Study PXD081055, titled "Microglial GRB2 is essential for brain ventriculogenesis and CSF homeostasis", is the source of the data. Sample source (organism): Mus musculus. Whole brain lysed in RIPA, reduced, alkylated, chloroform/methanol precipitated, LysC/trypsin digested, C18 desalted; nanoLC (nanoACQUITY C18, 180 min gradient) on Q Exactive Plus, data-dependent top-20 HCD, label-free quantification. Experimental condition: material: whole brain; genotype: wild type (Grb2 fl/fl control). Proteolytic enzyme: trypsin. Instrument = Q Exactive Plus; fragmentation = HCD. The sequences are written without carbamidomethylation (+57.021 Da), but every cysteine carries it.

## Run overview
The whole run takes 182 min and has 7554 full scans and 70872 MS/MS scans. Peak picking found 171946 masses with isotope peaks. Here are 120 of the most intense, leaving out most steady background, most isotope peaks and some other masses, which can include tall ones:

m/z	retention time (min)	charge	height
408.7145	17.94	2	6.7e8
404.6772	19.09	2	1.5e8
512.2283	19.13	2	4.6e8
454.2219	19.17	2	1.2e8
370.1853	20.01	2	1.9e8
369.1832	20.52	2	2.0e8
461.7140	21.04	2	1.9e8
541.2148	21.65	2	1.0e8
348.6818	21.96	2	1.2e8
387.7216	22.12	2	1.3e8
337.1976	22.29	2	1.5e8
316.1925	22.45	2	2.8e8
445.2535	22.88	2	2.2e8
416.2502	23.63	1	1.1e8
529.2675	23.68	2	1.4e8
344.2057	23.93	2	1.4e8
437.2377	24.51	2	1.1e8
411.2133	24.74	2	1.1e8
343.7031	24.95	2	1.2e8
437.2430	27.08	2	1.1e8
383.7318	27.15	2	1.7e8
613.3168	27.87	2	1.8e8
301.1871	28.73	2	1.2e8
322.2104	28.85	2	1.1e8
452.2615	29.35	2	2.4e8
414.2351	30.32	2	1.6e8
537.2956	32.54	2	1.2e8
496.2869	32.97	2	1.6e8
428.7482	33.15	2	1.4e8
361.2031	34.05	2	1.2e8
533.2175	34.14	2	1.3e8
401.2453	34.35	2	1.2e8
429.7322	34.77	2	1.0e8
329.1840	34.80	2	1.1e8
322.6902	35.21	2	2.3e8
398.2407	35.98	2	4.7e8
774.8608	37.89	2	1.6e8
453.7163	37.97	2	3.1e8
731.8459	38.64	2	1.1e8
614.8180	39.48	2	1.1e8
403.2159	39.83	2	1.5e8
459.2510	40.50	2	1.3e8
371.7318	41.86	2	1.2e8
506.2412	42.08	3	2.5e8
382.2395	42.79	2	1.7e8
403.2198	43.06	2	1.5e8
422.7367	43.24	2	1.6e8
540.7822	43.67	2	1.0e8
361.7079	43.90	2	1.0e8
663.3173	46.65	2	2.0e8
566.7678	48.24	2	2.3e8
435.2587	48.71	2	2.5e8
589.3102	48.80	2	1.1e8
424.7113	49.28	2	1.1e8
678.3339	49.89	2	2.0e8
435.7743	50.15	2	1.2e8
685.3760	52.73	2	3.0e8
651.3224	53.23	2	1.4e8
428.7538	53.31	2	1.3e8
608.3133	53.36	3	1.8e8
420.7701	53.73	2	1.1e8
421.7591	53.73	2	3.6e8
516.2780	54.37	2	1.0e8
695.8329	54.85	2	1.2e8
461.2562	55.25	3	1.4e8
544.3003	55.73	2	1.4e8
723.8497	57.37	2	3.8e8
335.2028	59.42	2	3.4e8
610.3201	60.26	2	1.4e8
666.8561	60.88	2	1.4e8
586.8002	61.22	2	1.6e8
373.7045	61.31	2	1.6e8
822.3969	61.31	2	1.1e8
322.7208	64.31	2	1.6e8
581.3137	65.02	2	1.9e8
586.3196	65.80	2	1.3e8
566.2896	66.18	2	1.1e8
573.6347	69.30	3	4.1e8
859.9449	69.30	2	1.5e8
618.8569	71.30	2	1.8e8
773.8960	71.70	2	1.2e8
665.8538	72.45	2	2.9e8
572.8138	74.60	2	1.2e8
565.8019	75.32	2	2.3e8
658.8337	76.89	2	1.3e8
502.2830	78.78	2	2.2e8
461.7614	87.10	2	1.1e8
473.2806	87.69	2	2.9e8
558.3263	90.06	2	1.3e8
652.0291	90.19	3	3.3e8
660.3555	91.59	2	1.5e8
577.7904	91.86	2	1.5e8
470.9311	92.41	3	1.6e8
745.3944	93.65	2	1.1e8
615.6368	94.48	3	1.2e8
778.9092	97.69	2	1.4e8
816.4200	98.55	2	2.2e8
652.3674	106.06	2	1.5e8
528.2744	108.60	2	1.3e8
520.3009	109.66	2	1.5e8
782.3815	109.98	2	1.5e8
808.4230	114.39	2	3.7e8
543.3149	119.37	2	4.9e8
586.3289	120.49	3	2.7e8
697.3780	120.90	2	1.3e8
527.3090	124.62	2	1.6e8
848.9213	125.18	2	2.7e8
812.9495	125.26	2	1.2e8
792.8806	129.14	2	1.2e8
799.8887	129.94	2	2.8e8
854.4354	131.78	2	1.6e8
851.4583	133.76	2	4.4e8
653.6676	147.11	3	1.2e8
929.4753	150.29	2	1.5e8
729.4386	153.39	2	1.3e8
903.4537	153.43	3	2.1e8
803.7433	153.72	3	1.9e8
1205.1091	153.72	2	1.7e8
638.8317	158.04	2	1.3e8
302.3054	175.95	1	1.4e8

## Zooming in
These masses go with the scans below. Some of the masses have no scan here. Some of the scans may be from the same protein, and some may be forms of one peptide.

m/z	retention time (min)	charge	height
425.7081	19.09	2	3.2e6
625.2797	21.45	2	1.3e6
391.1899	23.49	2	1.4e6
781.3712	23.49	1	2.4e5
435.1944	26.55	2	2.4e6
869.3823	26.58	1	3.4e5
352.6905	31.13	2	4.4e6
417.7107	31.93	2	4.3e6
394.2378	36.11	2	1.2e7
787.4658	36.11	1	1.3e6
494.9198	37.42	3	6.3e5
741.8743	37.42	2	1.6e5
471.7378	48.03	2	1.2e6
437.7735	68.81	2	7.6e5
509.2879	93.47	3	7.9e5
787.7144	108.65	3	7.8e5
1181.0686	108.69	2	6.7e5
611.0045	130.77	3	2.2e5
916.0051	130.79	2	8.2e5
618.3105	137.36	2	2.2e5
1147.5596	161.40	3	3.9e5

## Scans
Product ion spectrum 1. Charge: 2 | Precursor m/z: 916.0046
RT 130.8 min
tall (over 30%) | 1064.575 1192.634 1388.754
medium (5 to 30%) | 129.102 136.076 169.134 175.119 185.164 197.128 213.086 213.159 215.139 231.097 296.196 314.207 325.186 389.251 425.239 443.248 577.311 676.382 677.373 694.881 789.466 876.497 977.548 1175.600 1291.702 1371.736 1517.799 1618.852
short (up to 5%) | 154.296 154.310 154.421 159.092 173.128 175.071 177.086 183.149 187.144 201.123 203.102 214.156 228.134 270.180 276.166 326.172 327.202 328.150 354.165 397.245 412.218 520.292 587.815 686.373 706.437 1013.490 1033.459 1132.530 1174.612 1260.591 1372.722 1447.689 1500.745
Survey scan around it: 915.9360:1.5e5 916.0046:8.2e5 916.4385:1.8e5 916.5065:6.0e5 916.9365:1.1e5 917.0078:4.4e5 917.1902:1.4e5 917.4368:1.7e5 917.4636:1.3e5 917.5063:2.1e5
Peak labels:
175.119,y1+
276.166,y2+
389.251,y3+
520.292,y4+
577.311,y5+
676.382,y6+
789.466,y7+
876.497,y8+
977.548,y9+
1064.575,y10+
1192.634,y11+
1291.702,y12+
1388.754,y13+
694.881,y13++
1517.799,y14+
1618.852,y15+
213.159,b2+
314.207,b3+
443.248,b4+
1175.600,y11-NH3+
587.815,y11-H2O++
1371.736,y13-NH3+
686.373,y13-NH3++
296.196,b3-H2O+
425.239,b4-H2O+
185.164,a2+
169.134,int PV-CO
173.128,int SL-CO
187.144,int LT-CO
197.128,int PV
201.123,int SL
203.102,int TE-CO
213.086,int TE-H2O
215.139,int LT
228.134,int VQ
231.097,int TE
270.180,int LVG
325.186,int PVQ
326.172,int EPV
328.150,int TEP
412.218,int PVQS
Shortlist:
* VLTEPVQSTSLVGMLTR: confident, 99%

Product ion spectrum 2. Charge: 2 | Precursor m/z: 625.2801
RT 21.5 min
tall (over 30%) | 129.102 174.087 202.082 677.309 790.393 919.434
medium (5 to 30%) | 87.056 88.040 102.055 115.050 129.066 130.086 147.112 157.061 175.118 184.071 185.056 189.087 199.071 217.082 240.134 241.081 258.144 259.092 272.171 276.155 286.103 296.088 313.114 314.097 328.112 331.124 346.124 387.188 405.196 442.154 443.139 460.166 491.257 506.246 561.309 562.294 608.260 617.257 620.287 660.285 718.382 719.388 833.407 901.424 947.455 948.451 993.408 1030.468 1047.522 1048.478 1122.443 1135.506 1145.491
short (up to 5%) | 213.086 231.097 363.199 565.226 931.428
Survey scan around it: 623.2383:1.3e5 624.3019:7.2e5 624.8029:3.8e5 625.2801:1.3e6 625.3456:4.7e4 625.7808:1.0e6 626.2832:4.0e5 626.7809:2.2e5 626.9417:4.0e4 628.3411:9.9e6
Peak labels:
147.112,y1+
276.155,y2+
405.196,y3+
506.246,y4+
620.287,y5+
677.309,y6+
790.393,y7+
919.434,y8+
1048.478,y9+
1135.506,y10+
202.082,b2+
331.124,b3+
460.166,b4+
129.102,y1-H2O+
130.086,y1-NH3+
258.144,y2-H2O+
387.188,y3-H2O+
660.285,y6-NH3+
901.424,y8-H2O+
1030.468,y9-H2O+
184.071,b2-H2O+
185.056,b2-NH3+
313.114,b3-H2O+
314.097,b3-NH3+
442.154,b4-H2O+
443.139,b4-NH3+
87.056,a1+
174.087,a2+
189.087,int SE-CO
199.071,int SE-H2O
213.086,int TE-H2O
217.082,int SE
231.097,int TE
241.081,int EE-H2O
259.092,int EE
328.112,int SEE-H2O
346.124,int SEE
102.055,E immonium
Shortlist:
* NSEELGNTEEK: confident, 99%
Likely also present: SNVNDGVAQSTR (2+, m/z 624.30): y1+ 175.118, y3+ 363.199, y4+ 491.257, y5+ 562.294, y7+ 718.382, y8+ 833.407, y9+ 947.455

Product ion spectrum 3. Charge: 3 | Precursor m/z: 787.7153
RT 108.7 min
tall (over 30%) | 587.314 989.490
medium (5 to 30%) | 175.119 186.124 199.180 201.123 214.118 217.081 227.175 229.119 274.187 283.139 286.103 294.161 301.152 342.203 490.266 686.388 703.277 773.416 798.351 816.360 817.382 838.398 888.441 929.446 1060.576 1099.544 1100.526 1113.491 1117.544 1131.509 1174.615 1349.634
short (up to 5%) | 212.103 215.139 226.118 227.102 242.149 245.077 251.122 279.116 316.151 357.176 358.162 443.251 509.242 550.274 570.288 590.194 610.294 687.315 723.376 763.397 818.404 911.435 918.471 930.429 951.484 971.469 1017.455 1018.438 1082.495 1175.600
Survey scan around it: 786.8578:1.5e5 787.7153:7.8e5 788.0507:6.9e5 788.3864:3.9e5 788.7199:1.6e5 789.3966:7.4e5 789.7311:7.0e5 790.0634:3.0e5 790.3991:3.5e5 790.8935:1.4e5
Peak labels:
175.119,y1+
274.187,y2+
490.266,y4+
587.314,y5+
294.161,y5++
686.388,y6+
773.416,y7+
888.441,y8+
989.490,y9+
1117.544,y10+
227.175,b2+
342.203,b3+
443.251,b4+
687.315,b6+
816.360,b7+
929.446,b8+
1131.509,b10+
570.288,y5-NH3+
1099.544,y10-H2O+
1100.526,y10-NH3+
550.274,y10-H2O++
798.351,b7-H2O+
911.435,b8-H2O+
1113.491,b10-H2O+
199.180,a2+
201.123,int LS
217.081,int DT
229.119,int LD
242.149,int IQ
245.077,int ED
316.151,int LSD
357.176,int DIQ
358.162,int DEL
Shortlist:
* LLDTEDELSDIQTDSVPSEVR: confident, 99%

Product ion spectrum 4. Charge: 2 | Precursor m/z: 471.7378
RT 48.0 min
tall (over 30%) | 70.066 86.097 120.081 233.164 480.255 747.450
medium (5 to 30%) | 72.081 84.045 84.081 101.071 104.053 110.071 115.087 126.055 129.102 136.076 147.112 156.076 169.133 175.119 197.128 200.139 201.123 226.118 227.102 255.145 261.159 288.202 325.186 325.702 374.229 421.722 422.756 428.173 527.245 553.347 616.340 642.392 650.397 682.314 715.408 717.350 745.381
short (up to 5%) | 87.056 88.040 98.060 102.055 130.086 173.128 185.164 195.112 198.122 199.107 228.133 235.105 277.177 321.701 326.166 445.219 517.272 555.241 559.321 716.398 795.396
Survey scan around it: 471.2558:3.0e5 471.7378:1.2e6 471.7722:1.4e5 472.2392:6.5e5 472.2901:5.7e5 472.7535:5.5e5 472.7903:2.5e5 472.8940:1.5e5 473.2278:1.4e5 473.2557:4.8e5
Peak labels:
156.076,y1+
255.145,y2+
480.255,y4+
682.314,y6+
795.396,y7+
261.159,b2+
233.164,a2+
173.128,int LS-CO
198.122,int PQ-CO
200.139,int QV-CO
201.123,int LS
226.118,int PQ
228.133,int QV
325.186,int PQV
70.066,P immonium
72.081,V immonium
84.045,Q-NH3 immonium
86.097,L/I immonium
88.040,D immonium
101.071,Q immonium
110.071,H immonium
120.081,F immonium
Shortlist:
* FLSDPQVH: fairly confident, 95%

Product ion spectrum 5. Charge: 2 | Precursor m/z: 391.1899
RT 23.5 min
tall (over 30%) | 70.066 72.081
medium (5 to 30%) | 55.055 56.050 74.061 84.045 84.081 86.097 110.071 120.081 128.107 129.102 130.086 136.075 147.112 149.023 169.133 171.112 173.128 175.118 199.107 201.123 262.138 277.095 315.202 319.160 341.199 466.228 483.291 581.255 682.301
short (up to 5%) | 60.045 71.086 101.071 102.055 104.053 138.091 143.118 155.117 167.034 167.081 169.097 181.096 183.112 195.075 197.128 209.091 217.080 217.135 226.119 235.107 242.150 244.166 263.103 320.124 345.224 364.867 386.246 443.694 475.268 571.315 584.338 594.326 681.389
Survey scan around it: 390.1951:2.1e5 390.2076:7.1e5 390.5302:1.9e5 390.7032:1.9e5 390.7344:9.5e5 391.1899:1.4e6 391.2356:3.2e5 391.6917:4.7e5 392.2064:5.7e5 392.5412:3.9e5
Peak labels:
147.112,y1+
262.138,y2+
319.160,y3+
466.228,y4+
581.255,y5+
682.301,y6+
201.123,b2+
129.102,y1-H2O+
130.086,y1-NH3+
183.112,b2-H2O+
173.128,a2+
217.080,int TD
235.107,int DF-CO
263.103,int DF
320.124,int DFG
72.081,V immonium
74.061,T immonium
84.081,K-NH3 immonium
120.081,F immonium
Shortlist:
* VTDFGDK: confident, 99%

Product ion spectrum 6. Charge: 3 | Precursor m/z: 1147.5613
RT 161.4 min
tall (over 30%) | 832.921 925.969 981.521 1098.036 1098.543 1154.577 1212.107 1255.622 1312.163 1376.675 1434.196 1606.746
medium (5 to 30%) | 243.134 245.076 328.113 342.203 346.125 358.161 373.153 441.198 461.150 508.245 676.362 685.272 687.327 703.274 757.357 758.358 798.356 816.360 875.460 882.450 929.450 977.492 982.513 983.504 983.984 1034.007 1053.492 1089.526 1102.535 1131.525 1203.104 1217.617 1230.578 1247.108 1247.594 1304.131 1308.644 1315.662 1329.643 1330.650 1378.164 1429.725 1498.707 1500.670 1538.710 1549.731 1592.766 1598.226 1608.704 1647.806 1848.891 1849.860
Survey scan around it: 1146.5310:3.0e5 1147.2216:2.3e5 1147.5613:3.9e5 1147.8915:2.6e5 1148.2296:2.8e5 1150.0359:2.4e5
Peak labels:
981.521,y8+
676.362,y11++
832.921,y14++
882.450,y15++
925.969,y16++
983.504,y17++
1034.007,y18++
1098.036,y19++
1154.577,y20++
1212.107,y21++
1255.622,y22++
1312.163,y23++
1376.675,y24++
1434.196,y25++
1498.707,y26++
1606.746,y28++
342.203,b3+
687.327,b6+
816.360,b7+
929.450,b8+
1131.525,b10+
1647.806,y14-NH3+
1089.526,y19-NH3++
1203.104,y21-H2O++
1247.108,y22-NH3++
1598.226,y28-NH3++
798.356,b7-H2O+
243.134,int EL
245.076,int ED
328.113,int DTE-H2O
346.125,int DTE
358.161,int DEL
461.150,int DTED
1098.543,y19++ 13C
Shortlist:
* LLDTEDELSDIQTDSVPSEVRDWLASTFTR at M+2: confident, 99%

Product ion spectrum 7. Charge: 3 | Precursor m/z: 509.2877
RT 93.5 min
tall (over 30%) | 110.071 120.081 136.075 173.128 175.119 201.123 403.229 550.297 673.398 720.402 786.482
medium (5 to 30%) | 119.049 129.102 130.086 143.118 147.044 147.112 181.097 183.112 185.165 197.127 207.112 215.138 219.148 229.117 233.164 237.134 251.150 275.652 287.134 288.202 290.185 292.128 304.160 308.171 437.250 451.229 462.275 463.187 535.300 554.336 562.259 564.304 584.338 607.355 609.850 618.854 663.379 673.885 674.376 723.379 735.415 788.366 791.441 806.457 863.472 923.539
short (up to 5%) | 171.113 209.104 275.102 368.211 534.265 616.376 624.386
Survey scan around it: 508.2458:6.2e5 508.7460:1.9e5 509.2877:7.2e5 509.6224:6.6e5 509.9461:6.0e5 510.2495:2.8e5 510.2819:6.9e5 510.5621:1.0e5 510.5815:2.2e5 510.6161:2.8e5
Peak labels:
175.119,y1+
304.160,y2+
403.229,y3+
550.297,y4+
275.652,y4++
663.379,y5+
720.402,y6+
791.441,y7+
201.123,b2+
437.250,b4+
607.355,b6+
735.415,b7+
368.211,b7++
806.457,b8+
863.472,b9+
287.134,y2-NH3+
183.112,b2-H2O+
173.128,a2+
143.118,int AV-CO
171.113,int AV
209.104,int HA
229.117,int VE
237.134,int VH
308.171,int VHA
110.071,H immonium
120.081,F immonium
Shortlist:
* SIVHAVQAGIFVER: confident, 99%
Likely also present: YQEALHLGSQLLR (3+, m/z 509.95): y2+ 288.202, b2+ 292.128, y5+ 616.376, y6+ 673.398, y7+ 786.482, y8+ 923.539

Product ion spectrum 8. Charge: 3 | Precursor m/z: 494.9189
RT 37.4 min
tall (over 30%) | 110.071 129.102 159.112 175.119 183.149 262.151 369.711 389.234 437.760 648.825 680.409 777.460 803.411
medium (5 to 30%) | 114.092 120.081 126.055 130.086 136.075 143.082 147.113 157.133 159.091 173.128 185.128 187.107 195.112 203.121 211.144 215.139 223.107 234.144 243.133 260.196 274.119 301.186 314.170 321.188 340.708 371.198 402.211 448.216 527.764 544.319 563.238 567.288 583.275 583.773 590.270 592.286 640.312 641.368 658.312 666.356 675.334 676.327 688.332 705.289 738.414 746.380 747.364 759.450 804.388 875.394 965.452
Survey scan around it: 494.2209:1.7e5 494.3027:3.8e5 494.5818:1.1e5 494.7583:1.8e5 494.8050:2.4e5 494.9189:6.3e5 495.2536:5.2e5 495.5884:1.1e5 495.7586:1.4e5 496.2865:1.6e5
Peak labels:
175.119,y1+
567.288,y5+
666.356,y6+
803.411,y7+
402.211,y7++
527.764,y9++
592.286,y10++
648.825,y11++
187.107,b2+
583.275,y10-H2O++
583.773,y10-NH3++
640.312,y11-NH3++
159.112,a2+
110.071,H immonium
136.075,Y immonium
Shortlist:
* SVLENHHVSAAYR: confident, 99%

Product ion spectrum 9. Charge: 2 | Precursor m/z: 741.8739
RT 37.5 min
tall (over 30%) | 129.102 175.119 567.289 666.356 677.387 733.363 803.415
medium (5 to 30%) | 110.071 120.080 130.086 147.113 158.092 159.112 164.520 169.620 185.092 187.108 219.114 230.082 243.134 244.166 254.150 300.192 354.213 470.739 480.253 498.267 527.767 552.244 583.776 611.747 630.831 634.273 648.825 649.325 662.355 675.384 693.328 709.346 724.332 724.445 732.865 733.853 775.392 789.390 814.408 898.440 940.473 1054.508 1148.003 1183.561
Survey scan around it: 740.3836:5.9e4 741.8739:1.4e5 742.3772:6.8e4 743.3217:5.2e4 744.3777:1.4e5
Same neutral mass as scan 8, in a different charge state and at about the same time. Shared peaks include scan 8's b2+, y1+, y5+, y6+, y7+, y9++ and y11++.
Peak labels:
175.119,y1+
480.253,y4+
567.289,y5+
666.356,y6+
803.415,y7+
940.473,y8+
470.739,y8++
1054.508,y9+
527.767,y9++
1183.561,y10+
648.825,y11++
187.108,b2+
300.192,b3+
158.092,y1-NH3+
649.325,y6-NH3+
583.776,y10-NH3++
159.112,a2+
732.865,precursor-H2O++
733.363,precursor-NH3++
243.134,int LE
110.071,H immonium
Shortlist:
* SVLENHHVSAAYR: confident, 99%

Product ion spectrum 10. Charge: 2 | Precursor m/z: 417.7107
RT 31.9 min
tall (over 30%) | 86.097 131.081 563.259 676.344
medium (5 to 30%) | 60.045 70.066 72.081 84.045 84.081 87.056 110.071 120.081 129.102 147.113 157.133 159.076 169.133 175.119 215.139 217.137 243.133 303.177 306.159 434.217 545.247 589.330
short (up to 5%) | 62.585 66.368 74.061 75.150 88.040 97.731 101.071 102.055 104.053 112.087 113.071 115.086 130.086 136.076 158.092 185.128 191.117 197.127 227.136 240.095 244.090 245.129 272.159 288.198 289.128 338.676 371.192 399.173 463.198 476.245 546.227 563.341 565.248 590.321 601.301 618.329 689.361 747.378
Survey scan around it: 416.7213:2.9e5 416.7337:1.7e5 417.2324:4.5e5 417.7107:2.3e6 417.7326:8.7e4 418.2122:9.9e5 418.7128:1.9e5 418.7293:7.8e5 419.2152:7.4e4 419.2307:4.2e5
Peak labels:
175.119,y1+
306.159,y2+
434.217,y3+
563.259,y4+
676.344,y5+
338.676,y5++
747.378,y6+
159.076,b2+
272.159,b3+
158.092,y1-NH3+
545.247,y4-H2O+
60.045,a1+
131.081,a2+
157.133,int AL-CO
185.128,int AL
215.139,int LE-CO
243.133,int LE
371.192,int LEQ
84.045,E-H2O immonium
86.097,L/I immonium
101.071,Q immonium
102.055,E immonium
104.053,M immonium
112.087,R-NH3 immonium
Shortlist:
* SALEQMR: confident, 99%

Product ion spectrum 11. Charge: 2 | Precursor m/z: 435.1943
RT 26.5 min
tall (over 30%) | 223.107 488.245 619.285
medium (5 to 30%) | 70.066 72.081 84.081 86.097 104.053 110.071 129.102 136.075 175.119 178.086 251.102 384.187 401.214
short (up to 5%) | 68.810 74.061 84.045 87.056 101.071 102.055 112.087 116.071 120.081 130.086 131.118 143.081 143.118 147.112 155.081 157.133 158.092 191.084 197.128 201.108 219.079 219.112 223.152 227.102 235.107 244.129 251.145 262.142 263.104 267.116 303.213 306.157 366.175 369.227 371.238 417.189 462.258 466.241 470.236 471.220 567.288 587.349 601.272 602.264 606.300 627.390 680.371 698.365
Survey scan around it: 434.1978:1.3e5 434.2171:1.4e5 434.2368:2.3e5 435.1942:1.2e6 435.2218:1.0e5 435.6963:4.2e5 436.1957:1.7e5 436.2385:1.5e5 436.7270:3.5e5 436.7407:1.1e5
Peak labels:
175.119,y1+
401.214,y3+
488.245,y4+
619.285,y5+
251.102,b2+
158.092,y1-NH3+
384.187,y3-NH3+
470.236,y4-H2O+
471.220,y4-NH3+
601.272,y5-H2O+
602.264,y5-NH3+
223.107,a2+
191.084,int MS-CO
219.079,int MS
227.102,int PE
70.066,P immonium
84.045,E-H2O immonium
102.055,E immonium
104.053,M immonium
112.087,R-NH3 immonium
136.075,Y immonium
Shortlist:
* SYMSPER: confident, 99%

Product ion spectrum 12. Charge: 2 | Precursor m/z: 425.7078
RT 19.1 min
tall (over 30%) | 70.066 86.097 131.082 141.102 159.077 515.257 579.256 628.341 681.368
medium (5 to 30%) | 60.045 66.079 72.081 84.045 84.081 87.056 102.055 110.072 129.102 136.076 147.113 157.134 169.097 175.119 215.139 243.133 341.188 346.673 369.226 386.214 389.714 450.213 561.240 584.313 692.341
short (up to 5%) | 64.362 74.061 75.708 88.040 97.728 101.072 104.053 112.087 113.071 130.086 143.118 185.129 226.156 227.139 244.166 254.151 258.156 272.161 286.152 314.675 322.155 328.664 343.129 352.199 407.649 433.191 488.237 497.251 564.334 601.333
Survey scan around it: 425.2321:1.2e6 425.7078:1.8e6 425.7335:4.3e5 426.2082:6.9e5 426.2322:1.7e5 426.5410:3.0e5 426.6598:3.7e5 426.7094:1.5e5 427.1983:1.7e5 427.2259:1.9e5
Against scan 10, this peptide measures about 15.99 Da heavier. Recurring here: that scan's b2+, b3+ and y1+. Moved by the same mass, divided by the ion's charge: that scan's y2+ to 322.155, y3+ to 450.213, y4+ to 579.256, y5+ to 692.341, y5++ to 346.673.
Peak labels:
175.119,y1+
322.155,y2+
450.213,y3+
579.256,y4+
692.341,y5+
346.673,y5++
159.077,b2+
272.161,b3+
258.156,y2-CH4SO+
386.214,y3-CH4SO+
433.191,y3-NH3+
515.257,y4-CH4SO+
561.240,y4-H2O+
628.341,y5-CH4SO+
314.675,y5-CH4SO++
254.151,b3-H2O+
60.045,a1+
131.082,a2+
244.166,a3+
157.134,int AL-CO
185.129,int AL
215.139,int LE-CO
243.133,int LE
84.045,E-H2O immonium
86.097,L/I immonium
101.072,Q immonium
102.055,E immonium
104.053,M immonium
112.087,R-NH3 immonium
Shortlist:
* SALEQM(ox)R: confident, 99%

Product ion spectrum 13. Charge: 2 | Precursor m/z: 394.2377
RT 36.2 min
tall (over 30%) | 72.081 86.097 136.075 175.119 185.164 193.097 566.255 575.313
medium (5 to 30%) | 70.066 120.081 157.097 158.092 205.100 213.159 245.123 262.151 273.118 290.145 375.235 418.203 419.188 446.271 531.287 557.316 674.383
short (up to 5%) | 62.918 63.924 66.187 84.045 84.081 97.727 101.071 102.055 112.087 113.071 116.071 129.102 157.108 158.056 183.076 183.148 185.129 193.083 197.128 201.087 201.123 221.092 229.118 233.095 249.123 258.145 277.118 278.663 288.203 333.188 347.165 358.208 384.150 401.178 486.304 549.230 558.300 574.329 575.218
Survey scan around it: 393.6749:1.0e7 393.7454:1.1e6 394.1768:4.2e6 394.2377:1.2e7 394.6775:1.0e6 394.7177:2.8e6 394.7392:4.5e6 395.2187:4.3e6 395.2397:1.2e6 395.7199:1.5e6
Peak labels:
175.119,y1+
262.151,y2+
375.235,y3+
446.271,y4+
575.313,y5+
674.383,y6+
213.159,b2+
157.108,y1-H2O+
158.092,y1-NH3+
245.123,y2-NH3+
358.208,y3-NH3+
185.164,a2+
183.076,int EA-H2O
185.129,int AI
201.087,int EA
201.123,int IS
229.118,int VE
72.081,V immonium
84.045,E-H2O immonium
86.097,L/I immonium
102.055,E immonium
112.087,R-NH3 immonium
Shortlist:
* LVEAISR: confident, 99%

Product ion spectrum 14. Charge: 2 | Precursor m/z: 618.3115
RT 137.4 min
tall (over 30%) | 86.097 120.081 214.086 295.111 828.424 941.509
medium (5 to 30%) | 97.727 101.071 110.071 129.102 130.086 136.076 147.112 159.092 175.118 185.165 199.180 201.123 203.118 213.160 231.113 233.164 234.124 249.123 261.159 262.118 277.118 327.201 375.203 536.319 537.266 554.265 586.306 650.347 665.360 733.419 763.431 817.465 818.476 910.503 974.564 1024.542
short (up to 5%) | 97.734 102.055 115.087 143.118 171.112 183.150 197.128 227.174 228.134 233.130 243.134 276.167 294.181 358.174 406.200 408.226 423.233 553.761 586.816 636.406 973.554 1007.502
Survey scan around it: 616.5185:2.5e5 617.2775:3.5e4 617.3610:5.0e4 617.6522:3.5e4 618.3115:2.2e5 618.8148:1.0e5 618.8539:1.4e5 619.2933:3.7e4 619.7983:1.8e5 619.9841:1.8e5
Peak labels:
175.118,y1+
276.167,y2+
423.233,y3+
536.319,y4+
665.360,y5+
828.424,y6+
941.509,y7+
295.111,b2+
406.200,y6-NH3++
231.113,b2-CH4SO+
586.306,precursor-CH4SO++
233.164,int LF-CO
243.134,int EL
249.123,int FT
261.159,int LF
86.097,L/I immonium
102.055,E immonium
120.081,F immonium
136.076,Y immonium
Shortlist:
* FM(ox)IYELFTR: confident, 99%
Likely also present: VLNFLIENFK (2+, m/z 618.85): y1+ 147.112, b2+ 213.160, y2+ 294.181, b3+ 327.201, y3+ 408.226, y4+ 537.266, y5+ 650.347, y6+ 763.431, y7+ 910.503, y8+ 1024.542

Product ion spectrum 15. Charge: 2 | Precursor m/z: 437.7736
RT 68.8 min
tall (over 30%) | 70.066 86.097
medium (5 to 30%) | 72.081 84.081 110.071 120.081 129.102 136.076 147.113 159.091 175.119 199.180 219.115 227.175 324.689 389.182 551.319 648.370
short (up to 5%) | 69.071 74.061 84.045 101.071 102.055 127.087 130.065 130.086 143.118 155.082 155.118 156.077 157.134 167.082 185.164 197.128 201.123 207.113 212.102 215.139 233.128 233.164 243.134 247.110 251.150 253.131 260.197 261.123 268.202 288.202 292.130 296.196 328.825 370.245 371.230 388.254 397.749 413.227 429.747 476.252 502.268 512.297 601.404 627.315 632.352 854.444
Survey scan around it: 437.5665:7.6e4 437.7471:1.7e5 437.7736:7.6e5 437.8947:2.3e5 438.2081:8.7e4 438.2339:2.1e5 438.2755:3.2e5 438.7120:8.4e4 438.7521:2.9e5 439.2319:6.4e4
Peak labels:
147.113,y1+
260.197,y2+
388.254,y3+
551.319,y4+
648.370,y5+
324.689,y5++
227.175,b2+
129.102,y1-H2O+
130.086,y1-NH3+
370.245,y3-H2O+
371.230,y3-NH3+
199.180,a2+
233.128,int PY-CO
261.123,int PY
292.130,int YQ
389.182,int PYQ
502.268,int LPYQ
70.066,P immonium
84.045,Q-NH3 immonium
84.081,K-NH3 immonium
86.097,L/I immonium
101.071,Q immonium
136.076,Y immonium
Shortlist:
* ILPYQLK: fairly confident, 95%

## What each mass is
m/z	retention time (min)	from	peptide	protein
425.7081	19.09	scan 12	SALEQM(ox)R	Dync1h1
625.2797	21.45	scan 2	NSEELGNTEEK	Pde1a
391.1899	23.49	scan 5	VTDFGDK	Dync1h1
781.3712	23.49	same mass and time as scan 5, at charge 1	VTDFGDK	Dync1h1
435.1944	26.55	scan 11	SYMSPER	Map2k1 (or a close relative)
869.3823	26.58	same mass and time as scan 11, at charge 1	SYMSPER	Map2k1 (or a close relative)
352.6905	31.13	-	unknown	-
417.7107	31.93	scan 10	SALEQMR	Dync1h1
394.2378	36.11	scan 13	LVEAISR	Dync1h1
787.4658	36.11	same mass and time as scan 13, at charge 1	LVEAISR	Dync1h1
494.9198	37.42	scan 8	SVLENHHVSAAYR	Pde1a
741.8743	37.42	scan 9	SVLENHHVSAAYR	Pde1a
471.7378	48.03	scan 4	FLSDPQVH	Dync1h1
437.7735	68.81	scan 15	ILPYQLK	Ppp1r21
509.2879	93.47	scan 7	SIVHAVQAGIFVER	Pde1a (or a close relative)
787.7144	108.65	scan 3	LLDTEDELSDIQTDSVPSEVR	Pde1a
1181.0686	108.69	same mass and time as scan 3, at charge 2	LLDTEDELSDIQTDSVPSEVR	Pde1a
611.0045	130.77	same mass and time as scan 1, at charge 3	VLTEPVQSTSLVGMLTR	Ppp1r21
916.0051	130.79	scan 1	VLTEPVQSTSLVGMLTR	Ppp1r21
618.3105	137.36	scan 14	FM(ox)IYELFTR	Pde1a
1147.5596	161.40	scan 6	LLDTEDELSDIQTDSVPSEVRDWLASTFTR at M+2	Pde1a

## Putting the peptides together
- Scans 1 and 15: 2 peptides of Protein phosphatase 1 regulatory subunit 21 (Ppp1r21, Q3TDD9). These scans cover residues 356-362 and 635-651 of its 780 residues.
- Scans 2, 3, 6, 7, 8, 9 and 14: 6 peptides of Dual specificity calcium/calmodulin-dependent 3',5'-cyclic nucleotide phosphodiesterase 1A (Pde1a, Q61481). These scans cover residues 74-103, 120-133, 178-186, 286-298 and 529-539 of its 545 residues. 1 of the peptides could also come from a close relative.
- Scans 4, 5, 10, 12 and 13: 4 peptides of Cytoplasmic dynein 1 heavy chain 1 (Dync1h1, Q9JHU4). These scans cover residues 58-64, 66-73, 227-233 and 378-384 of its 4644 residues.